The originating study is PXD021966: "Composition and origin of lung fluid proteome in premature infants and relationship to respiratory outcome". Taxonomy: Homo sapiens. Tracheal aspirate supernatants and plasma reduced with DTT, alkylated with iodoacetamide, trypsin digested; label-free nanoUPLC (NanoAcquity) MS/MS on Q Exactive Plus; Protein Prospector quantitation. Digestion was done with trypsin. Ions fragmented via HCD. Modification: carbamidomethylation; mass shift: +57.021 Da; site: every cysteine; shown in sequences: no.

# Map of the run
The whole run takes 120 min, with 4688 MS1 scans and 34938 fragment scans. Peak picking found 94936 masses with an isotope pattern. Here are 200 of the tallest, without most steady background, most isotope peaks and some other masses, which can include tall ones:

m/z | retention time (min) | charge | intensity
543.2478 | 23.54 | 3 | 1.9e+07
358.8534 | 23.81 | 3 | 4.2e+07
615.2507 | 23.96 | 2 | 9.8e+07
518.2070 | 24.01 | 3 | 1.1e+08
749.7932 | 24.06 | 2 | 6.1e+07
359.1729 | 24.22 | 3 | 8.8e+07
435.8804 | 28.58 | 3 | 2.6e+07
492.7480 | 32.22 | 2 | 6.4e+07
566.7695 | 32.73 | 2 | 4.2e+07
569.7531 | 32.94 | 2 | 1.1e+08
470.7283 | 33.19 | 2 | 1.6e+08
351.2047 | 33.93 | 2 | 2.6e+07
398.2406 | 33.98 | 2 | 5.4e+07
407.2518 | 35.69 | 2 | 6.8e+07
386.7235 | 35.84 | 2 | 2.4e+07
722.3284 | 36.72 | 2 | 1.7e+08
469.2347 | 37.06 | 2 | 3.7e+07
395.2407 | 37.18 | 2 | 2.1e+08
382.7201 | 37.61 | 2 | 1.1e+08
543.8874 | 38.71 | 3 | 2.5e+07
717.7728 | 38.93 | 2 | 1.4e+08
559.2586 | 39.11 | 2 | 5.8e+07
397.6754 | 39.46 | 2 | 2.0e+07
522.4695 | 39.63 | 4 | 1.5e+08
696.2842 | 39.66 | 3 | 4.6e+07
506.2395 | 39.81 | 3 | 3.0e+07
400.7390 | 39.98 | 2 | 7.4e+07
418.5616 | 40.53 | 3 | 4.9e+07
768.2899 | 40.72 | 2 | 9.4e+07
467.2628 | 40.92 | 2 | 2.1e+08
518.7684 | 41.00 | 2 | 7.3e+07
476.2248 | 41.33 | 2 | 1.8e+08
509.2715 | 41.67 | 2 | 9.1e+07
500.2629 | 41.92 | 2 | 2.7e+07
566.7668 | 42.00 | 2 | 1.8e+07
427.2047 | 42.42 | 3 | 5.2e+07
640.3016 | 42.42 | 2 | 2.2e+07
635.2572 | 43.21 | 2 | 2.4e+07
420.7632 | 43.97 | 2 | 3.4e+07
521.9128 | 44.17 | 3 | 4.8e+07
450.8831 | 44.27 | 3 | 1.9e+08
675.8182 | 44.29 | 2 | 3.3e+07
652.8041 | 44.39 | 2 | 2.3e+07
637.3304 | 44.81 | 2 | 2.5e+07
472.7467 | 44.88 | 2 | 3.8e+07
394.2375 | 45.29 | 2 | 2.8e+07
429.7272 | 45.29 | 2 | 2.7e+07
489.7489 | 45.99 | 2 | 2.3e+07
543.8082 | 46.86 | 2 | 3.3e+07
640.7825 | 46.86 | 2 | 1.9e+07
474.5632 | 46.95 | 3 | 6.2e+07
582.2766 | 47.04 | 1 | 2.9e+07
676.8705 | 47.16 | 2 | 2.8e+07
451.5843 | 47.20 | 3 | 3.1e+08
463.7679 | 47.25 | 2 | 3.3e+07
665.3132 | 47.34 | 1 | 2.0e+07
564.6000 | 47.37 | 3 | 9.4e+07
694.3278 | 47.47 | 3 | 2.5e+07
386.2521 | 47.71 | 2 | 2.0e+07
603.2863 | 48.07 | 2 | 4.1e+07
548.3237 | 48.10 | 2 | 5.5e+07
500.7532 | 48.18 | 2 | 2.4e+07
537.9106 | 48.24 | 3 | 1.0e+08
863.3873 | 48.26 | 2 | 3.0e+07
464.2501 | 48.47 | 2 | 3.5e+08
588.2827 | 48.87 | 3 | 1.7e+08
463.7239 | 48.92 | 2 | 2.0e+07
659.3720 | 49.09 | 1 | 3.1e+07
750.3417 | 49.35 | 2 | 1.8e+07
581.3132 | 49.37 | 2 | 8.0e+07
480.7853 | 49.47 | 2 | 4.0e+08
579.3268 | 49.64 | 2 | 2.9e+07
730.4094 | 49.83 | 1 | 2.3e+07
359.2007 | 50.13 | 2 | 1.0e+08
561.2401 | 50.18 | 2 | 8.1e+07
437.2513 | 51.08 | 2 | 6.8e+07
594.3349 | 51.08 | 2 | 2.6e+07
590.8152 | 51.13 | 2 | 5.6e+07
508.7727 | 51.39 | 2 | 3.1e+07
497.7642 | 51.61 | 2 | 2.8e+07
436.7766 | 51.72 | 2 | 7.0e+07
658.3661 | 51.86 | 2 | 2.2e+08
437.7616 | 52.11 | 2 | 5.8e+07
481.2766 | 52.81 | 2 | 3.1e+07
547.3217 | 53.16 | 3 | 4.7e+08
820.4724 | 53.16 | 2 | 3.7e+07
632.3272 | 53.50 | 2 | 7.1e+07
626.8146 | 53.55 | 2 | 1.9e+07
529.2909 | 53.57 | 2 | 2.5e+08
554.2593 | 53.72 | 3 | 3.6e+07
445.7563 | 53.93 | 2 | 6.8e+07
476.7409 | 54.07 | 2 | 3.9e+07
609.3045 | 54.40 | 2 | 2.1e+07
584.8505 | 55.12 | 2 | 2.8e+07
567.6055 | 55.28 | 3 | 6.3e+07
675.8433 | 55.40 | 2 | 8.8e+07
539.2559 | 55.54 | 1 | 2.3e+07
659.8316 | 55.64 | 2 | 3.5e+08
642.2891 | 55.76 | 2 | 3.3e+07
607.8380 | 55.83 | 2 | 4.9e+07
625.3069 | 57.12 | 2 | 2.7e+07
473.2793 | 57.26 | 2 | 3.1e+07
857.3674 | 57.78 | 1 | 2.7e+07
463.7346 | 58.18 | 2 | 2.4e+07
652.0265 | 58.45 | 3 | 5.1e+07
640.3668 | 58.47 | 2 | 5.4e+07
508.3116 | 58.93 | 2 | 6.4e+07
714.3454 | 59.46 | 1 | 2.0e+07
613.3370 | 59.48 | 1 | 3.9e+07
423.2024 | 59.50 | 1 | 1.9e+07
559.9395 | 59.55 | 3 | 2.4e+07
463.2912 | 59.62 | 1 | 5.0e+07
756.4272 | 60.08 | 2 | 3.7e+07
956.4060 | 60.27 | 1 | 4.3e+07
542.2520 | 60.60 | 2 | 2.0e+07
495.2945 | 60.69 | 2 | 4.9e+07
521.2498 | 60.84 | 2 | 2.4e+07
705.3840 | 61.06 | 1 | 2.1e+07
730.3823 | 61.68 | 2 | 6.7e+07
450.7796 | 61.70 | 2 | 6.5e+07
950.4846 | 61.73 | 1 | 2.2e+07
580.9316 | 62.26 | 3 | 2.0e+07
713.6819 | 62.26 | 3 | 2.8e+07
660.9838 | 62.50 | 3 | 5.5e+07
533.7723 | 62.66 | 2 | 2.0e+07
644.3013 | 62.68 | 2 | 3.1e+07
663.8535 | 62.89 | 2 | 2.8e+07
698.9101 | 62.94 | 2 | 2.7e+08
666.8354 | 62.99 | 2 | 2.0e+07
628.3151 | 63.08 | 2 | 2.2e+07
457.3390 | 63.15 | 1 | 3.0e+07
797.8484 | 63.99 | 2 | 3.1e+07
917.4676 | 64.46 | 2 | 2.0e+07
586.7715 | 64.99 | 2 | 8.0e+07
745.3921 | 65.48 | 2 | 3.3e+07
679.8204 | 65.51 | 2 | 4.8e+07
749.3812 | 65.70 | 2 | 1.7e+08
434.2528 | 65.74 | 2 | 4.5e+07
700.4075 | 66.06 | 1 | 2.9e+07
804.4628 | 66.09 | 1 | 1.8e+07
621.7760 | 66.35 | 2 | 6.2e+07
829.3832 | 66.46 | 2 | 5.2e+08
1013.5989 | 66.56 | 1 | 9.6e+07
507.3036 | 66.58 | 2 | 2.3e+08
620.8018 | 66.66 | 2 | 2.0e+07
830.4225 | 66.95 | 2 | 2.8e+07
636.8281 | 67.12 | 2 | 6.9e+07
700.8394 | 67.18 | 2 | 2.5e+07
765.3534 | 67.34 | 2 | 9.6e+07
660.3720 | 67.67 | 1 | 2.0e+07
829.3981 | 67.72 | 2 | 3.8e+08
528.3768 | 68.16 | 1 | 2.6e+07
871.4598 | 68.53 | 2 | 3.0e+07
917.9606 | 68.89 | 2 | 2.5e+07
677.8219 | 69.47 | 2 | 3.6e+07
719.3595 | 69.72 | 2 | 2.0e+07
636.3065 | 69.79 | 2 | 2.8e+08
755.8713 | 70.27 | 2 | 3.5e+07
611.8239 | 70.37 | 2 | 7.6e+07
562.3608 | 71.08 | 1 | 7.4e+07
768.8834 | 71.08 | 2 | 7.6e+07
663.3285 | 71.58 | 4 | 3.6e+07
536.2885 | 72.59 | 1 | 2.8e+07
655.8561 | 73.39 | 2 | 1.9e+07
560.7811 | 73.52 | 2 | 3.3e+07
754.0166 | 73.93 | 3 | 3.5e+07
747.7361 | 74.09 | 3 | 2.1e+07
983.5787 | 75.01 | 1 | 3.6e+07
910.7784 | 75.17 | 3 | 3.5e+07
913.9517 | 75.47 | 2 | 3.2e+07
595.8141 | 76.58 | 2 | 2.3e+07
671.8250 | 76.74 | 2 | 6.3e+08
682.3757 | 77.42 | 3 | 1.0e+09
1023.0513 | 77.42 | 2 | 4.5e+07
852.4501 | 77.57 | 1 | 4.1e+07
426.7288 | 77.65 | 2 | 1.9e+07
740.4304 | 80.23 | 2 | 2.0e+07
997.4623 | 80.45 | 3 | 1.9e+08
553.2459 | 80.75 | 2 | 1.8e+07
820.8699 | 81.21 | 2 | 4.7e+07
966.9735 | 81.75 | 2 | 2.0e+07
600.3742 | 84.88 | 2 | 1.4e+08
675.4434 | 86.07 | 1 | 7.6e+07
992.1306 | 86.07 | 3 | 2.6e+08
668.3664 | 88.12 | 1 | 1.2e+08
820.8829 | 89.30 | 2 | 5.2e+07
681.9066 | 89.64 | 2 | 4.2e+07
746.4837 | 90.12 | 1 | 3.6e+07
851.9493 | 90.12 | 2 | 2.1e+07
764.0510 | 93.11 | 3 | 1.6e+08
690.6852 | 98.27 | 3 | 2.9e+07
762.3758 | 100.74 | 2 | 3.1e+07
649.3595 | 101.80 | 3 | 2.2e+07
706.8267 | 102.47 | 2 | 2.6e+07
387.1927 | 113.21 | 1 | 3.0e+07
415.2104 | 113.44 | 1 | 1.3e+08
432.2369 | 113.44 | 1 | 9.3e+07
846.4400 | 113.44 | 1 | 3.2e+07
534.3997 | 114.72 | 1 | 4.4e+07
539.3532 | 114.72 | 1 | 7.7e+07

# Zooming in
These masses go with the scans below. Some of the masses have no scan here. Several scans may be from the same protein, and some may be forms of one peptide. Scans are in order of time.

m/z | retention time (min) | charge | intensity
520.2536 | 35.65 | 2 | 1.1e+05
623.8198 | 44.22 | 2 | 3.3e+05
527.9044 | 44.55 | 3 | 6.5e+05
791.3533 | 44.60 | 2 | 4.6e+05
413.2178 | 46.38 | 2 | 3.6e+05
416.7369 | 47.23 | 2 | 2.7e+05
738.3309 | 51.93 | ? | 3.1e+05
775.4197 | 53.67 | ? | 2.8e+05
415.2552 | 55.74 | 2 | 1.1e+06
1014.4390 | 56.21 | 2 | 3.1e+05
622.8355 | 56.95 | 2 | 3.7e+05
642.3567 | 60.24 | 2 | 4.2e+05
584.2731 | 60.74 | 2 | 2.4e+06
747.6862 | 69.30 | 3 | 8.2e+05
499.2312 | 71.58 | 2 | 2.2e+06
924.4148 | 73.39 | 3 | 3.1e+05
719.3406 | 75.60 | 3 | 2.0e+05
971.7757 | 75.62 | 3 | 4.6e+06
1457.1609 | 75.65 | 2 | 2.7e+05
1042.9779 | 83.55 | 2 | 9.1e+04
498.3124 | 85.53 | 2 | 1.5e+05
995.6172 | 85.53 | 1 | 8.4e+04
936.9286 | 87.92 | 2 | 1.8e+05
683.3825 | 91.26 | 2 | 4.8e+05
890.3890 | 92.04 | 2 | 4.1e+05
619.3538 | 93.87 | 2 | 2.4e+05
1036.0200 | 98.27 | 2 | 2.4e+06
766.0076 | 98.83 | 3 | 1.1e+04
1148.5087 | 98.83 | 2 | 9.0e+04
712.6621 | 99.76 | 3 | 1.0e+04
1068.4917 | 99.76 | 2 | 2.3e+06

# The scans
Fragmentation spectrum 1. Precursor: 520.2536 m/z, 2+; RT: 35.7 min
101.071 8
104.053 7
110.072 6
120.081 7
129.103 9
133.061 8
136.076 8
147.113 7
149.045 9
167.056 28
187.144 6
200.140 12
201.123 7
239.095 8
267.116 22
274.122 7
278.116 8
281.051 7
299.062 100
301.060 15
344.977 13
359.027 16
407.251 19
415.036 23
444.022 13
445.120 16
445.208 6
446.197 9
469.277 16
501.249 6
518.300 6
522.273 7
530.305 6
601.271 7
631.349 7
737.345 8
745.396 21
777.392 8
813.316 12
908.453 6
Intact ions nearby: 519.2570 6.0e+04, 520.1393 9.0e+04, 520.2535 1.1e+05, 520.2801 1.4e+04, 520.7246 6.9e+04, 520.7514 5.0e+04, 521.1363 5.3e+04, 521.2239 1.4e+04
Candidate peptides: {"MYNTGNIAR": "90%"}
Protein: Olfactomedin-4 (OLFM4, Q6UX06)
Peak identities:
101.071 8 unassigned
104.053 7 immonium M
110.072 6 unassigned
120.081 7 unassigned
129.103 9 unassigned
133.061 8 unassigned
136.076 8 immonium Y
147.113 7 unassigned
149.045 9 unassigned
167.056 28 unassigned
187.144 6 unassigned
200.140 12 unassigned
201.123 7 unassigned
239.095 8 unassigned
267.116 22 a2
274.122 7 unassigned
278.116 8 unassigned
281.051 7 unassigned
299.062 100 unassigned
301.060 15 unassigned
344.977 13 unassigned
359.027 16 unassigned
407.251 19 unassigned
415.036 23 unassigned
444.022 13 unassigned
445.120 16 unassigned
445.208 6 unassigned
446.197 9 unassigned
469.277 16 unassigned
501.249 6 unassigned
518.300 6 unassigned
522.273 7 unassigned
530.305 6 y5
601.271 7 unassigned
631.349 7 y6
737.345 8 unassigned
745.396 21 y7
777.392 8 unassigned
813.316 12 unassigned
908.453 6 y8

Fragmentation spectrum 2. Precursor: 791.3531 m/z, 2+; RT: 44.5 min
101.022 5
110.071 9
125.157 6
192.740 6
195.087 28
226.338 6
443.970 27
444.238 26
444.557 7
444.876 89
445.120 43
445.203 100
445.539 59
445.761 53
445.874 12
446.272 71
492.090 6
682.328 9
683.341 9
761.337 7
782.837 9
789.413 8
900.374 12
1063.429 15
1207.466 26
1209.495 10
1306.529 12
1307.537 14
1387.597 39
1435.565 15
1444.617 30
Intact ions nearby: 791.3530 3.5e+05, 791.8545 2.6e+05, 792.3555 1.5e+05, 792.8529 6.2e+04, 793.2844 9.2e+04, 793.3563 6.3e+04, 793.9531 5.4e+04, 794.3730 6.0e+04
Candidate peptides: {"HGPNLYCYSDVEK": "99%"}
Protein: Hemopexin (HPX, P02790)
Peak identities:
101.022 5 unassigned
110.071 9 immonium H
125.157 6 unassigned
192.740 6 unassigned
195.087 28 b2
226.338 6 unassigned
443.970 27 unassigned
444.238 26 unassigned
444.557 7 unassigned
444.876 89 unassigned
445.120 43 unassigned
445.203 100 unassigned
445.539 59 unassigned
445.761 53 unassigned
445.874 12 unassigned
446.272 71 unassigned
492.090 6 unassigned
682.328 9 b6
683.341 9 unassigned
761.337 7 unassigned
782.837 9 p-NH3++
789.413 8 unassigned
900.374 12 y7
1063.429 15 y8
1207.466 26 b10
1209.495 10 unassigned
1306.529 12 b11
1307.537 14 b11 isotope
1387.597 39 y11
1435.565 15 b12
1444.617 30 y12

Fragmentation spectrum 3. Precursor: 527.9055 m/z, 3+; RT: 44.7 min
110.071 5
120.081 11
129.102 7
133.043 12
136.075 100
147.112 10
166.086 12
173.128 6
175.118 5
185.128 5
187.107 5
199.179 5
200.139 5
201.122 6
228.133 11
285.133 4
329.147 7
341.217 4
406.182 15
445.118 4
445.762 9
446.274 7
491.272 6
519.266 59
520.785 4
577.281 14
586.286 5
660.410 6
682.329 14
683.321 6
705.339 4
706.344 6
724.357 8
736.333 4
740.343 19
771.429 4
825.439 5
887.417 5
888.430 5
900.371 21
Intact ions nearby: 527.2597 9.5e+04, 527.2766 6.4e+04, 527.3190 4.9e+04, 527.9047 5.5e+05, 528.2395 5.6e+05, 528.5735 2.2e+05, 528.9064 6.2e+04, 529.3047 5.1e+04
Candidate peptides: {"HGPNLYCYSDVEK": "99%"}
Protein: Hemopexin (HPX, P02790)
Peak identities:
110.071 5 immonium H
120.081 11 unassigned
129.102 7 y1-H2O
133.043 12 immonium C(cam)
136.075 100 immonium Y
147.112 10 y1
166.086 12 unassigned
173.128 6 unassigned
175.118 5 unassigned
185.128 5 unassigned
187.107 5 unassigned
199.179 5 unassigned
200.139 5 int(NL-CO)
201.122 6 unassigned
228.133 11 int(NL)
285.133 4 unassigned
329.147 7 unassigned
341.217 4 unassigned
406.182 15 b4
445.118 4 unassigned
445.762 9 unassigned
446.274 7 unassigned
491.272 6 a5
519.266 59 b5
520.785 4 unassigned
577.281 14 y5
586.286 5 unassigned
660.410 6 unassigned
682.329 14 b6
683.321 6 unassigned
705.339 4 unassigned
706.344 6 unassigned
724.357 8 unassigned
736.333 4 unassigned
740.343 19 y6
771.429 4 unassigned
825.439 5 unassigned
887.417 5 unassigned
888.430 5 unassigned
900.371 21 y7

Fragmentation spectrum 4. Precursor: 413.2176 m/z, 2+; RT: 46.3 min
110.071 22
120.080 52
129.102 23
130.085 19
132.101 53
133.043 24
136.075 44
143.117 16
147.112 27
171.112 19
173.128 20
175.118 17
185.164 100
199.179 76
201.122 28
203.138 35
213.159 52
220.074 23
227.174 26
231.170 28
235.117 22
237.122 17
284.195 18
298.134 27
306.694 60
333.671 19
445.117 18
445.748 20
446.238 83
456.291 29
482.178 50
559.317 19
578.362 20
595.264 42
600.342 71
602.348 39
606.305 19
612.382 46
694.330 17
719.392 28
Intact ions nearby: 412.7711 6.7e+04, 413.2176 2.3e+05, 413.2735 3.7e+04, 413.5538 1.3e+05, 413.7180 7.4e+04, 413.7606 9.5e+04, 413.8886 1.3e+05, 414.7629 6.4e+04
Candidate peptides: {"CSPHLVL": "95%"}
Protein: Hemopexin (HPX, P02790) (or a close relative)
Peak identities:
110.071 22 immonium H
120.080 52 unassigned
129.102 23 unassigned
130.085 19 unassigned
132.101 53 y1
133.043 24 a1
136.075 44 unassigned
143.117 16 unassigned
147.112 27 unassigned
171.112 19 unassigned
173.128 20 unassigned
175.118 17 unassigned
185.164 100 unassigned
199.179 76 unassigned
201.122 28 unassigned
203.138 35 unassigned
213.159 52 y2-H2O
220.074 23 a2
227.174 26 unassigned
231.170 28 y2
235.117 22 unassigned
237.122 17 unassigned
284.195 18 unassigned
298.134 27 b5++
306.694 60 unassigned
333.671 19 unassigned
445.117 18 unassigned
445.748 20 unassigned
446.238 83 unassigned
456.291 29 unassigned
482.178 50 b4
559.317 19 unassigned
578.362 20 y5
595.264 42 b5
600.342 71 unassigned
602.348 39 unassigned
606.305 19 unassigned
612.382 46 unassigned
694.330 17 b6
719.392 28 unassigned

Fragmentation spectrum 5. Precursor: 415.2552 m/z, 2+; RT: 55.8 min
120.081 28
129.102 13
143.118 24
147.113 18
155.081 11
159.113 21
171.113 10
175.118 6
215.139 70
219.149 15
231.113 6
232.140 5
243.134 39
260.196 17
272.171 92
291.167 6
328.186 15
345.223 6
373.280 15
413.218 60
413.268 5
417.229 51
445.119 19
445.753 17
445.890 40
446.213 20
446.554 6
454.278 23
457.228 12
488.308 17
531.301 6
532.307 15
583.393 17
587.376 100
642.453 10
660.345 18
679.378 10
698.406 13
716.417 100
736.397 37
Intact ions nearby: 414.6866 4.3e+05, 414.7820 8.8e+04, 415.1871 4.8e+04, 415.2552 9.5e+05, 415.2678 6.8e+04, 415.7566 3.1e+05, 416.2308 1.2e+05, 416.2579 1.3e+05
Candidate peptides: {"IEVDLLK": "99%"}
Protein: Beta-2-microglobulin (B2M, P61769) (or a close relative)
Peak identities:
120.081 28 unassigned
129.102 13 y1-H2O
143.118 24 unassigned
147.113 18 y1
155.081 11 unassigned
159.113 21 unassigned
171.113 10 unassigned
175.118 6 unassigned
215.139 70 a2
219.149 15 unassigned
231.113 6 unassigned
232.140 5 unassigned
243.134 39 b2
260.196 17 y2
272.171 92 unassigned
291.167 6 unassigned
328.186 15 int(VDL)
345.223 6 unassigned
373.280 15 y3
413.218 60 unassigned
413.268 5 unassigned
417.229 51 unassigned
445.119 19 unassigned
445.753 17 unassigned
445.890 40 unassigned
446.213 20 unassigned
446.554 6 unassigned
454.278 23 unassigned
457.228 12 b4
488.308 17 y4
531.301 6 unassigned
532.307 15 unassigned
583.393 17 unassigned
587.376 100 y5
642.453 10 unassigned
660.345 18 unassigned
679.378 10 unassigned
698.406 13 y6-H2O
716.417 100 y6
736.397 37 unassigned

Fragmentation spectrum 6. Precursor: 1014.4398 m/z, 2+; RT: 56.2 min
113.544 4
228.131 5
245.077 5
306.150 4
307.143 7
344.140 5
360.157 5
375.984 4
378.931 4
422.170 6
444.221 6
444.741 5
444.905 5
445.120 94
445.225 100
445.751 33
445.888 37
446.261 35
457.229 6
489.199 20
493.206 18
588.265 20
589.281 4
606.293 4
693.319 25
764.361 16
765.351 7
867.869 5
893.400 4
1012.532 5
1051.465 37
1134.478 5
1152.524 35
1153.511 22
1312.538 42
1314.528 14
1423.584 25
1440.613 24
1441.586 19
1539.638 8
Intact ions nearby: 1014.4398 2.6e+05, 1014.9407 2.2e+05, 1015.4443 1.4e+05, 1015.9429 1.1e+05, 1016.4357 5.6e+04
Candidate peptides: {"MLDEVQCTGTEASLADCK": "99%"}
Protein: Galectin-3-binding protein (LGALS3BP, Q08380)
Peak identities:
113.544 4 unassigned
228.131 5 unassigned
245.077 5 unassigned
306.150 4 unassigned
307.143 7 y2
344.140 5 unassigned
360.157 5 b3
375.984 4 unassigned
378.931 4 unassigned
422.170 6 y3
444.221 6 unassigned
444.741 5 unassigned
444.905 5 unassigned
445.120 94 unassigned
445.225 100 unassigned
445.751 33 unassigned
445.888 37 unassigned
446.261 35 unassigned
457.229 6 int(LDEV)
489.199 20 b4
493.206 18 y4
588.265 20 b5
589.281 4 unassigned
606.293 4 y5
693.319 25 y6
764.361 16 y7
765.351 7 unassigned
867.869 5 unassigned
893.400 4 y8
1012.532 5 unassigned
1051.465 37 y10
1134.478 5 unassigned
1152.524 35 y11
1153.511 22 unassigned
1312.538 42 y12
1314.528 14 unassigned
1423.584 25 y13-NH3
1440.613 24 y13
1441.586 19 unassigned
1539.638 8 unassigned

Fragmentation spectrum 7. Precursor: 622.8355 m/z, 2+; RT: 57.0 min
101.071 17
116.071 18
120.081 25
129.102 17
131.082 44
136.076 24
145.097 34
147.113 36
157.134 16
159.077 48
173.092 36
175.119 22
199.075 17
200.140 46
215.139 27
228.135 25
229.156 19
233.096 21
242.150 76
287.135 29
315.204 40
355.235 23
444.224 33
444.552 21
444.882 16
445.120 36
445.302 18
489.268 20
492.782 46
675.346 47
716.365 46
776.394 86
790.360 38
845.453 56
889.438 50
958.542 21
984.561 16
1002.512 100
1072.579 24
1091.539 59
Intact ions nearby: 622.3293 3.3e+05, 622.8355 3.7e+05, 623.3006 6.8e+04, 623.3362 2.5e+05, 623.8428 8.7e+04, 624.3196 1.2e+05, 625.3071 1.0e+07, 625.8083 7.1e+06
Candidate peptides: {"TANLEAQALWK": "75%", "other": "25%"}
Protein: Galectin-3-binding protein (LGALS3BP, Q08380), if the peptide is right
Peak identities:
101.071 17 immonium Q
116.071 18 unassigned
120.081 25 unassigned
129.102 17 y1-H2O
131.082 44 unassigned
136.076 24 unassigned
145.097 34 a2
147.113 36 y1
157.134 16 unassigned
159.077 48 unassigned
173.092 36 b2
175.119 22 unassigned
199.075 17 unassigned
200.140 46 unassigned
215.139 27 unassigned
228.135 25 unassigned
229.156 19 unassigned
233.096 21 unassigned
242.150 76 unassigned
287.135 29 b3
315.204 40 unassigned
355.235 23 unassigned
444.224 33 unassigned
444.552 21 unassigned
444.882 16 unassigned
445.120 36 unassigned
445.302 18 unassigned
489.268 20 unassigned
492.782 46 unassigned
675.346 47 unassigned
716.365 46 unassigned
776.394 86 unassigned
790.360 38 unassigned
845.453 56 y7
889.438 50 unassigned
958.542 21 y8
984.561 16 unassigned
1002.512 100 unassigned
1072.579 24 y9
1091.539 59 unassigned

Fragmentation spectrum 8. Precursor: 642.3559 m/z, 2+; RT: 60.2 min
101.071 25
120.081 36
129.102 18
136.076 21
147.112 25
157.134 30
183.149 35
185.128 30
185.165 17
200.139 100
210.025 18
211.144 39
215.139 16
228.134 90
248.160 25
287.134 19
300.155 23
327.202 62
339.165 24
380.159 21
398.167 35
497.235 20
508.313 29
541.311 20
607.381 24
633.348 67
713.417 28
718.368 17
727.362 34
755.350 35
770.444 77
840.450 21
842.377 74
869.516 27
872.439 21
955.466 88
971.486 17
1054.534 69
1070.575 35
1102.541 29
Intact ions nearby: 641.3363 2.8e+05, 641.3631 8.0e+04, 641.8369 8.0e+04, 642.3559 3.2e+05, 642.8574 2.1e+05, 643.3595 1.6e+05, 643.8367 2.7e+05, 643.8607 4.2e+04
Candidate peptides: {"QGTQVYVFLTK": "99%"}
Protein: Hemopexin (HPX, P02790)
Peak identities:
101.071 25 a1
120.081 36 immonium F
129.102 18 y1-H2O
136.076 21 immonium Y
147.112 25 y1
157.134 30 unassigned
183.149 35 unassigned
185.128 30 unassigned
185.165 17 unassigned
200.139 100 unassigned
210.025 18 unassigned
211.144 39 unassigned
215.139 16 unassigned
228.134 90 unassigned
248.160 25 y2
287.134 19 b3
300.155 23 unassigned
327.202 62 unassigned
339.165 24 unassigned
380.159 21 unassigned
398.167 35 b4-NH3
497.235 20 b5-NH3
508.313 29 y4
541.311 20 unassigned
607.381 24 y5
633.348 67 p-H2O++
713.417 28 unassigned
718.368 17 unassigned
727.362 34 unassigned
755.350 35 unassigned
770.444 77 y6
840.450 21 unassigned
842.377 74 unassigned
869.516 27 y7
872.439 21 unassigned
955.466 88 unassigned
971.486 17 unassigned
1054.534 69 unassigned
1070.575 35 unassigned
1102.541 29 unassigned

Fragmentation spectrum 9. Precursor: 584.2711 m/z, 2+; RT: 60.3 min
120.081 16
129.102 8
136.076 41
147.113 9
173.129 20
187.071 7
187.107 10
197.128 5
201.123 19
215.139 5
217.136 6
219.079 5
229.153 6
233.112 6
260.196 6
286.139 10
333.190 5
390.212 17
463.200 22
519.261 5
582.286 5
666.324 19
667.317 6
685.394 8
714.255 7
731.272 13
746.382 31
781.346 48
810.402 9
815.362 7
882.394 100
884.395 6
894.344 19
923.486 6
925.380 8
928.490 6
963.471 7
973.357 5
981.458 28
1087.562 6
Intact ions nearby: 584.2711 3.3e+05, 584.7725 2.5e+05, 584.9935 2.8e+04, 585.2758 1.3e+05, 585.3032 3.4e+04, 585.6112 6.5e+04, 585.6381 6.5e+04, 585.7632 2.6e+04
Candidate peptides: {"ADVTDFEGWK": "99%"}
Protein: Galectin-3-binding protein (LGALS3BP, Q08380)
Peak identities:
120.081 16 immonium F
129.102 8 y1-H2O
136.076 41 unassigned
147.113 9 y1
173.129 20 int(VT-CO)
187.071 7 b2
187.107 10 unassigned
197.128 5 unassigned
201.123 19 int(VT)
215.139 5 unassigned
217.136 6 unassigned
219.079 5 unassigned
229.153 6 unassigned
233.112 6 unassigned
260.196 6 unassigned
286.139 10 b3
333.190 5 y2
390.212 17 y3
463.200 22 unassigned
519.261 5 y4
582.286 5 unassigned
666.324 19 y5
667.317 6 unassigned
685.394 8 unassigned
714.255 7 unassigned
731.272 13 unassigned
746.382 31 unassigned
781.346 48 y6
810.402 9 unassigned
815.362 7 unassigned
882.394 100 y7
884.395 6 unassigned
894.344 19 unassigned
923.486 6 unassigned
925.380 8 unassigned
928.490 6 unassigned
963.471 7 y8-H2O
973.357 5 unassigned
981.458 28 y8
1087.562 6 unassigned

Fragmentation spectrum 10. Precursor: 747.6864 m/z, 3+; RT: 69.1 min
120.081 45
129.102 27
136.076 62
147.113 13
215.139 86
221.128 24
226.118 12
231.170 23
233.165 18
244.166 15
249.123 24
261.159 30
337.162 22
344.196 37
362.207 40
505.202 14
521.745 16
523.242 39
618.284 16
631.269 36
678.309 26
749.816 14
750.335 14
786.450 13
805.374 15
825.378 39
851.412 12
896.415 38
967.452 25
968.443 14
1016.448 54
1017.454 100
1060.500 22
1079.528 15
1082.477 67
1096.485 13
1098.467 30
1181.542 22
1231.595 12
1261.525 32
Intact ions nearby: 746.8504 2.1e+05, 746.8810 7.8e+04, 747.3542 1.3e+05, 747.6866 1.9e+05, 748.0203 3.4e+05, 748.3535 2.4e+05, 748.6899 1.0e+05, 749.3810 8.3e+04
Candidate peptides: {"AHQWPQGPSAVDAAFSWEEK": "99%"}
Protein: Hemopexin (HPX, P02790)
Peak identities:
120.081 45 immonium F
129.102 27 y1-H2O
136.076 62 unassigned
147.113 13 y1
215.139 86 unassigned
221.128 24 unassigned
226.118 12 unassigned
231.170 23 unassigned
233.165 18 unassigned
244.166 15 unassigned
249.123 24 unassigned
261.159 30 unassigned
337.162 22 b3
344.196 37 unassigned
362.207 40 unassigned
505.202 14 unassigned
521.745 16 b10-H2O++
523.242 39 b4
618.284 16 y11-NH3++
631.269 36 unassigned
678.309 26 y5
749.816 14 unassigned
750.335 14 unassigned
786.450 13 unassigned
805.374 15 b7
825.378 39 y6
851.412 12 unassigned
896.415 38 y7
967.452 25 y8
968.443 14 unassigned
1016.448 54 unassigned
1017.454 100 unassigned
1060.500 22 b10
1079.528 15 unassigned
1082.477 67 y9
1096.485 13 unassigned
1098.467 30 unassigned
1181.542 22 y10
1231.595 12 unassigned
1261.525 32 unassigned

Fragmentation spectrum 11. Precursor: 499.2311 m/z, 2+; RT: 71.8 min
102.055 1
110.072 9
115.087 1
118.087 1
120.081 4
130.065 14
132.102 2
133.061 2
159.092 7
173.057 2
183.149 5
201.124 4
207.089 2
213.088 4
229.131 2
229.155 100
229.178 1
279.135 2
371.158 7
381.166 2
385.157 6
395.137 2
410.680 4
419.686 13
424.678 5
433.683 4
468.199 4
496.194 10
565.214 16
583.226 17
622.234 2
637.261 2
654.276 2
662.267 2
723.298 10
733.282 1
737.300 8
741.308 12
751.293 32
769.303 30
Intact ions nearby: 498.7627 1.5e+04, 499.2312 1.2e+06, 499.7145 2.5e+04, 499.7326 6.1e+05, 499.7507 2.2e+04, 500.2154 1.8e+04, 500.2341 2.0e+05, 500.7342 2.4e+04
Candidate peptides: {"DGWHSWPI": "98%"}
Protein: Hemopexin (HPX, P02790)
Peak identities:
102.055 1 unassigned
110.072 9 immonium H
115.087 1 unassigned
118.087 1 unassigned
120.081 4 unassigned
130.065 14 unassigned
132.102 2 y1
133.061 2 unassigned
159.092 7 immonium W
173.057 2 b2
183.149 5 unassigned
201.124 4 unassigned
207.089 2 unassigned
213.088 4 unassigned
229.131 2 unassigned
229.155 100 y2
229.178 1 unassigned
279.135 2 unassigned
371.158 7 unassigned
381.166 2 int(GWH)
385.157 6 b6++
395.137 2 unassigned
410.680 4 unassigned
419.686 13 unassigned
424.678 5 b7-H2O++
433.683 4 b7++
468.199 4 a4
496.194 10 b4
565.214 16 b5-H2O
583.226 17 b5
622.234 2 unassigned
637.261 2 unassigned
654.276 2 unassigned
662.267 2 unassigned
723.298 10 unassigned
733.282 1 unassigned
737.300 8 unassigned
741.308 12 a6
751.293 32 b6-H2O
769.303 30 b6

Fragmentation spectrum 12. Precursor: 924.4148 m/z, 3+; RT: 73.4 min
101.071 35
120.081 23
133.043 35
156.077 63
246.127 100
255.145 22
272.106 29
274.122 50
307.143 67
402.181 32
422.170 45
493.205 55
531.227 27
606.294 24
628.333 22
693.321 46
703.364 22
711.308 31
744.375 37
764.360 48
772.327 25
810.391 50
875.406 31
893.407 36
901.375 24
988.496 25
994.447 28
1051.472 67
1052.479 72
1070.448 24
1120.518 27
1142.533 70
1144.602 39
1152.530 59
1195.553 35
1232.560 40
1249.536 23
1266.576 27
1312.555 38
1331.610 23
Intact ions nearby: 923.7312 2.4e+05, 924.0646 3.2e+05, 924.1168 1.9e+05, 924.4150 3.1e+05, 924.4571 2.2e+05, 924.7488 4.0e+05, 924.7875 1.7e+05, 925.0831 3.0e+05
Relative to scan 6, this peptide measures about 743.36 Da heavier. Recurring here: scan 6's y4, y5, y6, y7, y8, y10, y11 and y12. Moved by the same mass: scan 6's b4 to 1232.560 (b12 here), b5 to 1331.610 (b13 here).
Candidate peptides: {"FGQGSGPIMLDEVQCTGTEASLADCK": "99%"}
Protein: Galectin-3-binding protein (LGALS3BP, Q08380)
Peak identities:
101.071 35 immonium Q
120.081 23 immonium F
133.043 35 immonium C(cam)
156.077 63 unassigned
246.127 100 unassigned
255.145 22 unassigned
272.106 29 unassigned
274.122 50 unassigned
307.143 67 y2
402.181 32 unassigned
422.170 45 y3
493.205 55 y4
531.227 27 unassigned
606.294 24 y5
628.333 22 unassigned
693.321 46 y6
703.364 22 unassigned
711.308 31 unassigned
744.375 37 b8
764.360 48 y7
772.327 25 unassigned
810.391 50 unassigned
875.406 31 b9
893.407 36 y8
901.375 24 unassigned
988.496 25 b10
994.447 28 y9
1051.472 67 y10
1052.479 72 y10 isotope
1070.448 24 unassigned
1120.518 27 unassigned
1142.533 70 unassigned
1144.602 39 unassigned
1152.530 59 y11
1195.553 35 unassigned
1232.560 40 b12
1249.536 23 unassigned
1266.576 27 unassigned
1312.555 38 y12
1331.610 23 b13

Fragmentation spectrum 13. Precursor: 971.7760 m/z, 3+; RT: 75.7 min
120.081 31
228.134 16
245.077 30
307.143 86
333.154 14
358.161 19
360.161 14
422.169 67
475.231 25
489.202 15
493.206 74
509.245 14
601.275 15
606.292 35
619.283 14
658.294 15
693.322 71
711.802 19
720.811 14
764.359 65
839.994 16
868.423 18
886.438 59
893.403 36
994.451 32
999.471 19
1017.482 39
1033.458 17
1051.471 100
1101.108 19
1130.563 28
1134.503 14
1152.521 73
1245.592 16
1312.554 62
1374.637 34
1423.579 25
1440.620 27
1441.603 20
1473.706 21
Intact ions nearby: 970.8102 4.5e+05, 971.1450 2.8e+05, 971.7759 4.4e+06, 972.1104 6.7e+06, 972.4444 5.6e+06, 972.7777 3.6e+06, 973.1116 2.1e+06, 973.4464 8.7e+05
Against scan 12, the neutral mass is about 142.08 Da heavier. Shared peaks include that scan's y5, y6, y7, y8, y9, y10, y11 and y12. Moved by the same mass: that scan's b8 to 886.438 (b10 here), b9 to 1017.482 (b11 here), b10 to 1130.563 (b12 here), b12 to 1374.637 (b14 here), b13 to 1473.706 (b15 here).
Candidate peptides: {"AAFGQGSGPIMLDEVQCTGTEASLADCK": "99%"}
Protein: Galectin-3-binding protein (LGALS3BP, Q08380)
Peak identities:
120.081 31 immonium F
228.134 16 int(VQ)
245.077 30 int(DE)
307.143 86 y2
333.154 14 int(FGQ)
358.161 19 int(LDE)
360.161 14 int(MLD)
422.169 67 y3
475.231 25 b5
489.202 15 int(MLDE)
493.206 74 y4
509.245 14 unassigned
601.275 15 b7-H2O
606.292 35 y5
619.283 14 b7
658.294 15 b8-H2O
693.322 71 y6
711.802 19 y13-H2O++
720.811 14 y13++
764.359 65 y7
839.994 16 unassigned
868.423 18 b10-H2O
886.438 59 b10
893.403 36 y8
994.451 32 y9
999.471 19 b11-H2O
1017.482 39 b11
1033.458 17 y10-H2O
1051.471 100 y10
1101.108 19 unassigned
1130.563 28 b12
1134.503 14 y11-H2O
1152.521 73 y11
1245.592 16 b13
1312.554 62 y12
1374.637 34 b14
1423.579 25 y13-NH3
1440.620 27 y13
1441.603 20 unassigned
1473.706 21 b15

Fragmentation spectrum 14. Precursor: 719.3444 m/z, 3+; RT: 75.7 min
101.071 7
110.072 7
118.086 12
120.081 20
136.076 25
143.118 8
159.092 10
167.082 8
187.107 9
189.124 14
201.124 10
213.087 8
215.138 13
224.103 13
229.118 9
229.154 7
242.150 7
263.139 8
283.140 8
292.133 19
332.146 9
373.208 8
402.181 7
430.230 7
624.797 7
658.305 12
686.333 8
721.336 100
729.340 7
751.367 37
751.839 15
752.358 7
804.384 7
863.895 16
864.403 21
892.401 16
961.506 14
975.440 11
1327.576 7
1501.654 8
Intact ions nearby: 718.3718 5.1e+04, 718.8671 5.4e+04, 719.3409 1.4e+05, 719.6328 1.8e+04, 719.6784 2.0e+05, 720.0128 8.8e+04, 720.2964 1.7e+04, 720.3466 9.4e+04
Candidate peptides: {"DGWHSWPIAHQWPQGPSAV": "90%"}
Protein: Hemopexin (HPX, P02790)
Peak identities:
101.071 7 immonium Q
110.072 7 immonium H
118.086 12 y1
120.081 20 unassigned
136.076 25 unassigned
143.118 8 unassigned
159.092 10 immonium W
167.082 8 unassigned
187.107 9 unassigned
189.124 14 y2
201.124 10 unassigned
213.087 8 unassigned
215.138 13 unassigned
224.103 13 unassigned
229.118 9 unassigned
229.154 7 unassigned
242.150 7 unassigned
263.139 8 unassigned
283.140 8 int(PQG)
292.133 19 unassigned
332.146 9 unassigned
373.208 8 y4
402.181 7 unassigned
430.230 7 y5
624.797 7 unassigned
658.305 12 b11++
686.333 8 unassigned
721.336 100 unassigned
729.340 7 unassigned
751.367 37 unassigned
751.839 15 unassigned
752.358 7 unassigned
804.384 7 unassigned
863.895 16 b14++
864.403 21 b14++ isotope
892.401 16 b15++
961.506 14 unassigned
975.440 11 b17-H2O++
1327.576 7 unassigned
1501.654 8 b12

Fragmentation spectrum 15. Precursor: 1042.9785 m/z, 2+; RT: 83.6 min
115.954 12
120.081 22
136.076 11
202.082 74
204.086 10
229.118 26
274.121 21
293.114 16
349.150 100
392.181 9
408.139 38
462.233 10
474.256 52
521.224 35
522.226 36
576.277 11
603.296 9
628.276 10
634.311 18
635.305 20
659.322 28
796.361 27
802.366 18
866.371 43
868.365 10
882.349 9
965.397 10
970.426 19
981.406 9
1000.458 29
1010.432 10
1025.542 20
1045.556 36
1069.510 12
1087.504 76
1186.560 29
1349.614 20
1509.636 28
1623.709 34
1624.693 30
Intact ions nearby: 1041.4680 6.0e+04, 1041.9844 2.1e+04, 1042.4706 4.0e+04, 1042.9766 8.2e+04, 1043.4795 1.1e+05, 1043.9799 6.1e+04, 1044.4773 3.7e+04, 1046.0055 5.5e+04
Candidate peptides: {"SNFLNCYVSGFHPSDIEV": "99%"}
Protein: Beta-2-microglobulin (B2M, P61769)
Peak identities:
115.954 12 unassigned
120.081 22 immonium F
136.076 11 immonium Y
202.082 74 b2
204.086 10 unassigned
229.118 26 y2-H2O
274.121 21 unassigned
293.114 16 unassigned
349.150 100 b3
392.181 9 unassigned
408.139 38 unassigned
462.233 10 b4
474.256 52 unassigned
521.224 35 unassigned
522.226 36 unassigned
576.277 11 b5
603.296 9 unassigned
628.276 10 unassigned
634.311 18 unassigned
635.305 20 unassigned
659.322 28 y6
796.361 27 unassigned
802.366 18 unassigned
866.371 43 unassigned
868.365 10 unassigned
882.349 9 b7-NH3
965.397 10 unassigned
970.426 19 unassigned
981.406 9 b8-NH3
1000.458 29 unassigned
1010.432 10 unassigned
1025.542 20 unassigned
1045.556 36 unassigned
1069.510 12 unassigned
1087.504 76 y10
1186.560 29 y11
1349.614 20 unassigned
1509.636 28 unassigned
1623.709 34 y14
1624.693 30 unassigned

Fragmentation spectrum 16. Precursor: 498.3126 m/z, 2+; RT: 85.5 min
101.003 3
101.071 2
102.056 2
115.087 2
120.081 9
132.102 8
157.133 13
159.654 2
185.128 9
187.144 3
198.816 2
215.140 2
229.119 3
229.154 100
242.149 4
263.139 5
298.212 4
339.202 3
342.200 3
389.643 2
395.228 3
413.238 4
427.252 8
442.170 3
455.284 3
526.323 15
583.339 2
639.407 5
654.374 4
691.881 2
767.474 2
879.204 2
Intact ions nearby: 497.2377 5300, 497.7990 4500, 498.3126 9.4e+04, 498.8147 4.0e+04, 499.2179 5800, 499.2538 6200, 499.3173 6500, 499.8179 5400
Candidate peptides: {"ALIEVLQPL": "99%"}
Protein: Tryptophan--tRNA ligase, cytoplasmic (WARS1, P23381)
Peak identities:
101.003 3 unassigned
101.071 2 immonium Q
102.056 2 immonium E
115.087 2 unassigned
120.081 9 unassigned
132.102 8 y1
157.133 13 a2
159.654 2 unassigned
185.128 9 b2
187.144 3 unassigned
198.816 2 unassigned
215.140 2 unassigned
229.119 3 int(EV)
229.154 100 y2
242.149 4 int(LQ)
263.139 5 unassigned
298.212 4 b3
339.202 3 y3-H2O
342.200 3 int(IEV)
389.643 2 unassigned
395.228 3 unassigned
413.238 4 unassigned
427.252 8 b4
442.170 3 unassigned
455.284 3 int(LIEV)
526.323 15 b5
583.339 2 unassigned
639.407 5 b6
654.374 4 unassigned
691.881 2 unassigned
767.474 2 unassigned
879.204 2 unassigned

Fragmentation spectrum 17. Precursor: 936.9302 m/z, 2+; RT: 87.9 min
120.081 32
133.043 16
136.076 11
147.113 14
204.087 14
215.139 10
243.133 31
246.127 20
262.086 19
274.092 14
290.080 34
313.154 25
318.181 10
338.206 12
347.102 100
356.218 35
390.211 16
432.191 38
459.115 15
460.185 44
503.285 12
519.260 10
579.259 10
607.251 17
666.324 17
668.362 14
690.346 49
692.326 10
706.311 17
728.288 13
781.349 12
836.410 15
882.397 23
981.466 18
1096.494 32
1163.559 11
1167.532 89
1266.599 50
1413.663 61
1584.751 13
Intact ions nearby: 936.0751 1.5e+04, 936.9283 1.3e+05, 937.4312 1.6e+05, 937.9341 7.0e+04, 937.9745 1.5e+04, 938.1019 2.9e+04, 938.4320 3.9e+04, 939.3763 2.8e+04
Compared with scan 9, this peptide measures about 705.32 Da heavier. The peaks in common include that scan's y1, y3, y4, y5, y6, y7 and y8.
Candidate peptides: {"CEGLFVADVTDFEGWK": "99%"}
Protein: Galectin-3-binding protein (LGALS3BP, Q08380)
Peak identities:
120.081 32 immonium F
133.043 16 a1
136.076 11 unassigned
147.113 14 y1
204.087 14 unassigned
215.139 10 unassigned
243.133 31 unassigned
246.127 20 unassigned
262.086 19 a2
274.092 14 unassigned
290.080 34 b2
313.154 25 unassigned
318.181 10 int(GLF)
338.206 12 unassigned
347.102 100 b3
356.218 35 unassigned
390.211 16 y3
432.191 38 a4
459.115 15 unassigned
460.185 44 b4
503.285 12 unassigned
519.260 10 y4
579.259 10 a5
607.251 17 b5
666.324 17 y5
668.362 14 unassigned
690.346 49 unassigned
692.326 10 unassigned
706.311 17 unassigned
728.288 13 unassigned
781.349 12 y6
836.410 15 unassigned
882.397 23 y7
981.466 18 y8
1096.494 32 y9
1163.559 11 unassigned
1167.532 89 y10
1266.599 50 y11
1413.663 61 y12
1584.751 13 unassigned

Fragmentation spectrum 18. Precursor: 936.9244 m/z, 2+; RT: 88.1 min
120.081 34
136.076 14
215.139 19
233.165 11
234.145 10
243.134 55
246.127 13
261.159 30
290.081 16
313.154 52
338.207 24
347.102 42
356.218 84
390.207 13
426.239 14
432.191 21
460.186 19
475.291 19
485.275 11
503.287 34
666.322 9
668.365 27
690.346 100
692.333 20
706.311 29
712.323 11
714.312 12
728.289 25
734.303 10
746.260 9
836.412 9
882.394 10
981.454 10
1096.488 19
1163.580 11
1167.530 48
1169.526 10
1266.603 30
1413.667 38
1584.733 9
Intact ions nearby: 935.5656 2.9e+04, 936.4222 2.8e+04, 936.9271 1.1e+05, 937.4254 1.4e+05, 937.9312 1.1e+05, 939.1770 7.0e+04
Same precursor as scan 17 and at about the same time. The peaks in common include that scan's y3, y5, y7, y8, y9, y10, y11 and y12.
Candidate peptides: {"CEGLFVADVTDFEGWK": "99%"}
Protein: Galectin-3-binding protein (LGALS3BP, Q08380)
Peak identities:
120.081 34 immonium F
136.076 14 unassigned
215.139 19 unassigned
233.165 11 unassigned
234.145 10 unassigned
243.134 55 unassigned
246.127 13 unassigned
261.159 30 unassigned
290.081 16 b2
313.154 52 unassigned
338.207 24 unassigned
347.102 42 b3
356.218 84 unassigned
390.207 13 y3
426.239 14 unassigned
432.191 21 a4
460.186 19 b4
475.291 19 unassigned
485.275 11 unassigned
503.287 34 unassigned
666.322 9 y5
668.365 27 unassigned
690.346 100 unassigned
692.333 20 unassigned
706.311 29 b6
712.323 11 unassigned
714.312 12 unassigned
728.289 25 unassigned
734.303 10 unassigned
746.260 9 unassigned
836.412 9 unassigned
882.394 10 y7
981.454 10 y8
1096.488 19 y9
1163.580 11 unassigned
1167.530 48 y10
1169.526 10 unassigned
1266.603 30 y11
1413.667 38 y12
1584.733 9 unassigned

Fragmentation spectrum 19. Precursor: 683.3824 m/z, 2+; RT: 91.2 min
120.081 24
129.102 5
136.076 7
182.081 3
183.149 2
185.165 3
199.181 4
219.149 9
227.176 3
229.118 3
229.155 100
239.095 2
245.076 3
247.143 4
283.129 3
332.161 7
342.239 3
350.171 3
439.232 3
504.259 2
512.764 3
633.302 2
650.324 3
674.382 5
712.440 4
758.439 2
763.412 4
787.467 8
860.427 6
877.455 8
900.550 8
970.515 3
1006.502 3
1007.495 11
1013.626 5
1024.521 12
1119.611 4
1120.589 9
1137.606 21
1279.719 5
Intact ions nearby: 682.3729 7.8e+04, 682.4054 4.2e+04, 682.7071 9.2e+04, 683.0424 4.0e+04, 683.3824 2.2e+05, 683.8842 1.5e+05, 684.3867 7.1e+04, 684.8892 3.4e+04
Candidate peptides: {"QHLGDVLNFLPL": "90%"}
Protein: Complement C2 (C2, P06681)
Peak identities:
120.081 24 immonium F
129.102 5 unassigned
136.076 7 unassigned
182.081 3 unassigned
183.149 2 unassigned
185.165 3 unassigned
199.181 4 unassigned
219.149 9 unassigned
227.176 3 unassigned
229.118 3 unassigned
229.155 100 y2
239.095 2 unassigned
245.076 3 unassigned
247.143 4 unassigned
283.129 3 unassigned
332.161 7 unassigned
342.239 3 y3
350.171 3 unassigned
439.232 3 b8++
504.259 2 unassigned
512.764 3 b9++
633.302 2 b6-NH3
650.324 3 b6
674.382 5 unassigned
712.440 4 unassigned
758.439 2 unassigned
763.412 4 b7
787.467 8 unassigned
860.427 6 b8-NH3
877.455 8 b8
900.550 8 unassigned
970.515 3 unassigned
1006.502 3 b9-H2O
1007.495 11 b9-NH3
1013.626 5 unassigned
1024.521 12 b9
1119.611 4 unassigned
1120.589 9 b10-NH3
1137.606 21 b10
1279.719 5 unassigned
Probable second peptide in the scan: YSVILLDTLLGR/2 at m/z 681.91, with b3 350.171, y6 674.382, y7 787.467, y8 900.550

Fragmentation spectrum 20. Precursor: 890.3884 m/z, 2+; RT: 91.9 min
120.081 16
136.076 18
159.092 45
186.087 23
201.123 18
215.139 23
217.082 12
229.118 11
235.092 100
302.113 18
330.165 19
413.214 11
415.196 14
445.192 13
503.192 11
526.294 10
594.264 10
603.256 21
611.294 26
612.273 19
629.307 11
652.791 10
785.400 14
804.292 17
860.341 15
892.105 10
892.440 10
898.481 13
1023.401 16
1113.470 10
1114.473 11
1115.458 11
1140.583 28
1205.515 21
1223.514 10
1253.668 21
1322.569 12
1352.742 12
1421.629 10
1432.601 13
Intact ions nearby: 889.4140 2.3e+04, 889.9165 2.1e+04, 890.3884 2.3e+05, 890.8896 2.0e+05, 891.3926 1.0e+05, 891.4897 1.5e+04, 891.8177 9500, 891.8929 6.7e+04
Candidate peptides: {"GQWGTVCDNLWDLTD": "90%"}
Protein: Galectin-3-binding protein (LGALS3BP, Q08380)
Peak identities:
120.081 16 unassigned
136.076 18 unassigned
159.092 45 immonium W
186.087 23 b2
201.123 18 int(TV)
215.139 23 int(LT)
217.082 12 y2-H2O
229.118 11 int(DL)
235.092 100 y2
302.113 18 int(WD)
330.165 19 y3-H2O
413.214 11 unassigned
415.196 14 int(LWD)
445.192 13 y4-H2O
503.192 11 int(CDNL)
526.294 10 unassigned
594.264 10 unassigned
603.256 21 unassigned
611.294 26 b6-H2O
612.273 19 b6-NH3
629.307 11 b6
652.791 10 unassigned
785.400 14 unassigned
804.292 17 unassigned
860.341 15 unassigned
892.105 10 unassigned
892.440 10 unassigned
898.481 13 unassigned
1023.401 16 unassigned
1113.470 10 b10-H2O
1114.473 11 b10-NH3
1115.458 11 unassigned
1140.583 28 unassigned
1205.515 21 unassigned
1223.514 10 unassigned
1253.668 21 unassigned
1322.569 12 unassigned
1352.742 12 unassigned
1421.629 10 unassigned
1432.601 13 b12

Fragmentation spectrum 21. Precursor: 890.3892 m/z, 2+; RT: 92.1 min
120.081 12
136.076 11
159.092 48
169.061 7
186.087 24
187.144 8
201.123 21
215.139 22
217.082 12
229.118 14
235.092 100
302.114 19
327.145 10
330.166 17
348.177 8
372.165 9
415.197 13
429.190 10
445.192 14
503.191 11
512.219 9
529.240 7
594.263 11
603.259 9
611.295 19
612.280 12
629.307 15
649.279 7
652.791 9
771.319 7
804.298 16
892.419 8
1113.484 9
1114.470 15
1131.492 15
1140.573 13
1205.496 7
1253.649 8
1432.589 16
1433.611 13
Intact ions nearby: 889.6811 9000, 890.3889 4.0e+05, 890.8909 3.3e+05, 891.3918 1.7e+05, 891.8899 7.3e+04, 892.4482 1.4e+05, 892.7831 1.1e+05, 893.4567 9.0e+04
The same precursor as scan 20 and at about the same time. Recurring here: scan 20's b2, b6, b12 and y2.
Candidate peptides: {"GQWGTVCDNLWDLTD": "99%"}
Protein: Galectin-3-binding protein (LGALS3BP, Q08380)
Peak identities:
120.081 12 unassigned
136.076 11 unassigned
159.092 48 immonium W
169.061 7 b2-NH3
186.087 24 b2
187.144 8 int(LT-CO)
201.123 21 int(TV)
215.139 22 int(LT)
217.082 12 y2-H2O
229.118 14 int(DL)
235.092 100 y2
302.114 19 int(WD)
327.145 10 unassigned
330.166 17 y3-H2O
348.177 8 y3
372.165 9 b3
415.197 13 int(LWD)
429.190 10 b4
445.192 14 y4-H2O
503.191 11 int(CDNL)
512.219 9 b5-H2O
529.240 7 int(DNLW)
594.263 11 unassigned
603.259 9 unassigned
611.295 19 b6-H2O
612.280 12 b6-NH3
629.307 15 b6
649.279 7 y5
652.791 9 unassigned
771.319 7 b7-H2O
804.298 16 unassigned
892.419 8 unassigned
1113.484 9 b10-H2O
1114.470 15 b10-NH3
1131.492 15 b10
1140.573 13 unassigned
1205.496 7 unassigned
1253.649 8 unassigned
1432.589 16 b12
1433.611 13 unassigned

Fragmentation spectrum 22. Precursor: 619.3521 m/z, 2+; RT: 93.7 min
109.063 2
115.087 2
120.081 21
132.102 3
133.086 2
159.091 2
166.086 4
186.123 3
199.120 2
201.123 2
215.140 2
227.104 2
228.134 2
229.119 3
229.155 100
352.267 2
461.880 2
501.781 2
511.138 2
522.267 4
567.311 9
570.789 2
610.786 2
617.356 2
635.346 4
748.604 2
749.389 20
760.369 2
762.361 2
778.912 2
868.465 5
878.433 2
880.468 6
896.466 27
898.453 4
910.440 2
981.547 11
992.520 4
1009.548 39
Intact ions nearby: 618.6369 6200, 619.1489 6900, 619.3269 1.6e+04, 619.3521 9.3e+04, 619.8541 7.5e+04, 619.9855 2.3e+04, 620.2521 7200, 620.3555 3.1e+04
Against scan 19, the neutral mass is about 128.06 Da lighter. The peaks in common include scan 19's y2. Shifted by that mass: scan 19's b6 to 522.267 (b5 here), b7 to 635.346 (b6 here), b8 to 749.389 (b7 here), b9 to 896.466 (b8 here), b10 to 1009.548 (b9 here).
Candidate peptides: {"HLGDVLNFLPL": "99%"}
Protein: Complement C2 (C2, P06681)
Peak identities:
109.063 2 unassigned
115.087 2 unassigned
120.081 21 immonium F
132.102 3 y1
133.086 2 unassigned
159.091 2 unassigned
166.086 4 unassigned
186.123 3 unassigned
199.120 2 unassigned
201.123 2 unassigned
215.140 2 unassigned
227.104 2 unassigned
228.134 2 int(LN)
229.119 3 unassigned
229.155 100 y2
352.267 2 unassigned
461.880 2 unassigned
501.781 2 unassigned
511.138 2 unassigned
522.267 4 b5
567.311 9 unassigned
570.789 2 unassigned
610.786 2 unassigned
617.356 2 unassigned
635.346 4 b6
748.604 2 unassigned
749.389 20 b7
760.369 2 unassigned
762.361 2 unassigned
778.912 2 unassigned
868.465 5 a8
878.433 2 unassigned
880.468 6 unassigned
896.466 27 b8
898.453 4 unassigned
910.440 2 unassigned
981.547 11 a9
992.520 4 b9-NH3
1009.548 39 b9

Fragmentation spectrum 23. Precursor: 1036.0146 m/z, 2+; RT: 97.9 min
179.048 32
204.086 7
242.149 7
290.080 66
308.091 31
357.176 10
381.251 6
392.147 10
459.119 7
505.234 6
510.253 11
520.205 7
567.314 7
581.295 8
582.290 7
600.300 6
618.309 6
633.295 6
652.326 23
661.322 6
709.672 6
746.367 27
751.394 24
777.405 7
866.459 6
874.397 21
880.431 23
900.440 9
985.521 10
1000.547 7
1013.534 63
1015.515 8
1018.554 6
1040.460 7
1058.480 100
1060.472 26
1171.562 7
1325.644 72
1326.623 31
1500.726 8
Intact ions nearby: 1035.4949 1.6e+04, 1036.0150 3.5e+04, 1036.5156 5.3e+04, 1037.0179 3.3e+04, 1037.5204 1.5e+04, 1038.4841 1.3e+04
Candidate peptides: {"LLQDEFPGIPSPLDAAVEC": "90%"}
Protein: Hemopexin (HPX, P02790)
Peak identities:
179.048 32 y1
204.086 7 unassigned
242.149 7 int(LQ)
290.080 66 y2-H2O
308.091 31 y2
357.176 10 int(LQD)
381.251 6 unassigned
392.147 10 int(DEF)
459.119 7 unassigned
505.234 6 unassigned
510.253 11 int(PSPLD)
520.205 7 int(QDEF)
567.314 7 int(PLDAAV)
581.295 8 b5-H2O
582.290 7 unassigned
600.300 6 unassigned
618.309 6 unassigned
633.295 6 unassigned
652.326 23 unassigned
661.322 6 unassigned
709.672 6 unassigned
746.367 27 b6
751.394 24 unassigned
777.405 7 unassigned
866.459 6 unassigned
874.397 21 y8
880.431 23 unassigned
900.440 9 b8
985.521 10 unassigned
1000.547 7 unassigned
1013.534 63 b9
1015.515 8 unassigned
1018.554 6 unassigned
1040.460 7 y10-H2O
1058.480 100 y10
1060.472 26 unassigned
1171.562 7 y11
1325.644 72 y13
1326.623 31 unassigned
1500.726 8 unassigned

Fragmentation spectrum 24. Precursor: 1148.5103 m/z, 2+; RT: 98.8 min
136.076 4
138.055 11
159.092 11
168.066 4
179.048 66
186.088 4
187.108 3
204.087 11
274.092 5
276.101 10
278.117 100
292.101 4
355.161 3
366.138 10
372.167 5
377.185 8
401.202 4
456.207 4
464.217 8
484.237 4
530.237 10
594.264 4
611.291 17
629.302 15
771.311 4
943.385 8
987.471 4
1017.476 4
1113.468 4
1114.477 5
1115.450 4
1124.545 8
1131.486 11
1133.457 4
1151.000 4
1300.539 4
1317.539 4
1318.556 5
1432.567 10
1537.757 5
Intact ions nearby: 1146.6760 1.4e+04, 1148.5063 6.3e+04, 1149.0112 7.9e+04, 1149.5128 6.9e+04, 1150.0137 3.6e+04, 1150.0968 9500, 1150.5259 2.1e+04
Relative to scan 21, this peptide measures about 516.24 Da heavier. Recurring here: that scan's b2, b3, b6 and b10.
Candidate peptides: {"GQWGTVCDNLWDLTDASVVC": "99%"}
Protein: Galectin-3-binding protein (LGALS3BP, Q08380)
Peak identities:
136.076 4 unassigned
138.055 11 unassigned
159.092 11 immonium W
168.066 4 unassigned
179.048 66 y1
186.088 4 b2
187.108 3 int(SV)
204.087 11 unassigned
274.092 5 unassigned
276.101 10 unassigned
278.117 100 y2
292.101 4 unassigned
355.161 3 unassigned
366.138 10 unassigned
372.167 5 b3
377.185 8 y3
401.202 4 int(LTDA)
456.207 4 unassigned
464.217 8 y4
484.237 4 unassigned
530.237 10 b5
594.264 4 unassigned
611.291 17 b6-H2O
629.302 15 b6
771.311 4 unassigned
943.385 8 unassigned
987.471 4 unassigned
1017.476 4 unassigned
1113.468 4 b10-H2O
1114.477 5 b10-H2O isotope
1115.450 4 unassigned
1124.545 8 unassigned
1131.486 11 b10
1133.457 4 unassigned
1151.000 4 unassigned
1300.539 4 b11-NH3
1317.539 4 unassigned
1318.556 5 unassigned
1432.567 10 unassigned
1537.757 5 unassigned

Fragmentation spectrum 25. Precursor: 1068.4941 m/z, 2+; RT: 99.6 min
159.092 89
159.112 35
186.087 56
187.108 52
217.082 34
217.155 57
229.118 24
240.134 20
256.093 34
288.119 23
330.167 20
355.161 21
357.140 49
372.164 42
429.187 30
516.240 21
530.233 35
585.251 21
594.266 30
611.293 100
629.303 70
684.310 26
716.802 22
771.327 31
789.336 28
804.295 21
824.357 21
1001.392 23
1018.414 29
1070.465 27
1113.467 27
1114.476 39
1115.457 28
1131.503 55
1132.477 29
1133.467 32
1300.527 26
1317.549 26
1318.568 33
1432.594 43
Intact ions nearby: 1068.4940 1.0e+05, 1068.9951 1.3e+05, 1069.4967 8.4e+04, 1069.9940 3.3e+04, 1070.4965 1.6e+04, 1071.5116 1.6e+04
Relative to scan 24, the neutral mass is about 160.03 Da lighter. Recurring here: that scan's b2, b3, b5, b6 and b10. Shifted by that mass: scan 24's y3 to 217.155 (y2 here).
Candidate peptides: {"GQWGTVCDNLWDLTDASVV": "99%"}
Protein: Galectin-3-binding protein (LGALS3BP, Q08380)
Peak identities:
159.092 89 immonium W
159.112 35 int(SV-CO)
186.087 56 b2
187.108 52 int(SV)
217.082 34 int(TD)
217.155 57 y2
229.118 24 int(DL)
240.134 20 unassigned
256.093 34 unassigned
288.119 23 int(TDA)
330.167 20 int(DLT)
355.161 21 unassigned
357.140 49 unassigned
372.164 42 b3
429.187 30 b4
516.240 21 unassigned
530.233 35 b5
585.251 21 unassigned
594.266 30 unassigned
611.293 100 b6-H2O
629.303 70 b6
684.310 26 unassigned
716.802 22 unassigned
771.327 31 b7-H2O
789.336 28 b7
804.295 21 unassigned
824.357 21 unassigned
1001.392 23 b9-NH3
1018.414 29 b9
1070.465 27 unassigned
1113.467 27 b10-H2O
1114.476 39 b10-NH3
1115.457 28 unassigned
1131.503 55 b10
1132.477 29 unassigned
1133.467 32 unassigned
1300.527 26 b11-NH3
1317.549 26 b11
1318.568 33 unassigned
1432.594 43 b12

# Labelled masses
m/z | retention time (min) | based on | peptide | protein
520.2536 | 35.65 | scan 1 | MYNTGNIAR | OLFM4
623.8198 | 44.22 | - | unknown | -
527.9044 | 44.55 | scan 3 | HGPNLYCYSDVEK | HPX
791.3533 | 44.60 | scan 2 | HGPNLYCYSDVEK | HPX
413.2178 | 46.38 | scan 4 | CSPHLVL | HPX (or a close relative)
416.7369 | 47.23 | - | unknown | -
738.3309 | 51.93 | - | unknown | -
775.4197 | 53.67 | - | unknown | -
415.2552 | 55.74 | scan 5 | IEVDLLK | B2M (or a close relative)
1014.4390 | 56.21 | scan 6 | MLDEVQCTGTEASLADCK | LGALS3BP
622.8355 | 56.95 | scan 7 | TANLEAQALWK (uncertain) | LGALS3BP, if the peptide is right
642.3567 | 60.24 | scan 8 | QGTQVYVFLTK | HPX
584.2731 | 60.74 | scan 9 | ADVTDFEGWK | LGALS3BP
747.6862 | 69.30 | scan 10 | AHQWPQGPSAVDAAFSWEEK | HPX
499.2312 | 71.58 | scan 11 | DGWHSWPI | HPX
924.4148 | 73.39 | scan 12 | FGQGSGPIMLDEVQCTGTEASLADCK | LGALS3BP
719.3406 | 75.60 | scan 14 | DGWHSWPIAHQWPQGPSAV | HPX
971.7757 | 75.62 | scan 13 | AAFGQGSGPIMLDEVQCTGTEASLADCK | LGALS3BP
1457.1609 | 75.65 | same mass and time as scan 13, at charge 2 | AAFGQGSGPIMLDEVQCTGTEASLADCK | LGALS3BP
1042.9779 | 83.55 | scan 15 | SNFLNCYVSGFHPSDIEV | B2M
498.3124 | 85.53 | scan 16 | ALIEVLQPL | WARS1
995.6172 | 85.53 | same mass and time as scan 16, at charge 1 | ALIEVLQPL | WARS1
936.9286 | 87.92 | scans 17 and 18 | CEGLFVADVTDFEGWK | LGALS3BP
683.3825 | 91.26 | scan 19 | QHLGDVLNFLPL | C2
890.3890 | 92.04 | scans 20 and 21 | GQWGTVCDNLWDLTD | LGALS3BP
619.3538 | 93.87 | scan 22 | HLGDVLNFLPL | C2
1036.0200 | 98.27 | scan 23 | LLQDEFPGIPSPLDAAVEC | HPX
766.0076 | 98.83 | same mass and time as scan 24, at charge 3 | GQWGTVCDNLWDLTDASVVC | LGALS3BP
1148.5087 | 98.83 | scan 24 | GQWGTVCDNLWDLTDASVVC | LGALS3BP
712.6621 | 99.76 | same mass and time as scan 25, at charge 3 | GQWGTVCDNLWDLTDASVV | LGALS3BP
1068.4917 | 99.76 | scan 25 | GQWGTVCDNLWDLTDASVV | LGALS3BP

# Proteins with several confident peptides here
- Scans 2, 3, 4, 8, 10, 11, 14 and 23: 7 peptides of Hemopexin (HPX, P02790). These scans cover residues 131-149, 257-263, 290-317, 322-332 and 429-441 of its 462 residues. 1 of the peptides could also come from a close relative.
- Scans 5 and 15: 2 peptides of Beta-2-microglobulin (B2M, P61769). These scans cover residues 40-61 of its 119 residues. 1 of the peptides could also come from a close relative.
- Scans 6, 9, 12, 13, 17, 18, 20, 21, 24 and 25: 8 peptides of Galectin-3-binding protein (LGALS3BP, Q08380). These scans cover residues 43-62, 77-104 and 526-541 of its 585 residues. Scan 7 may belong here too.
- Scans 19 and 22: 2 peptides of Complement C2 (C2, P06681). These scans cover residues 741-752 of its 752 residues.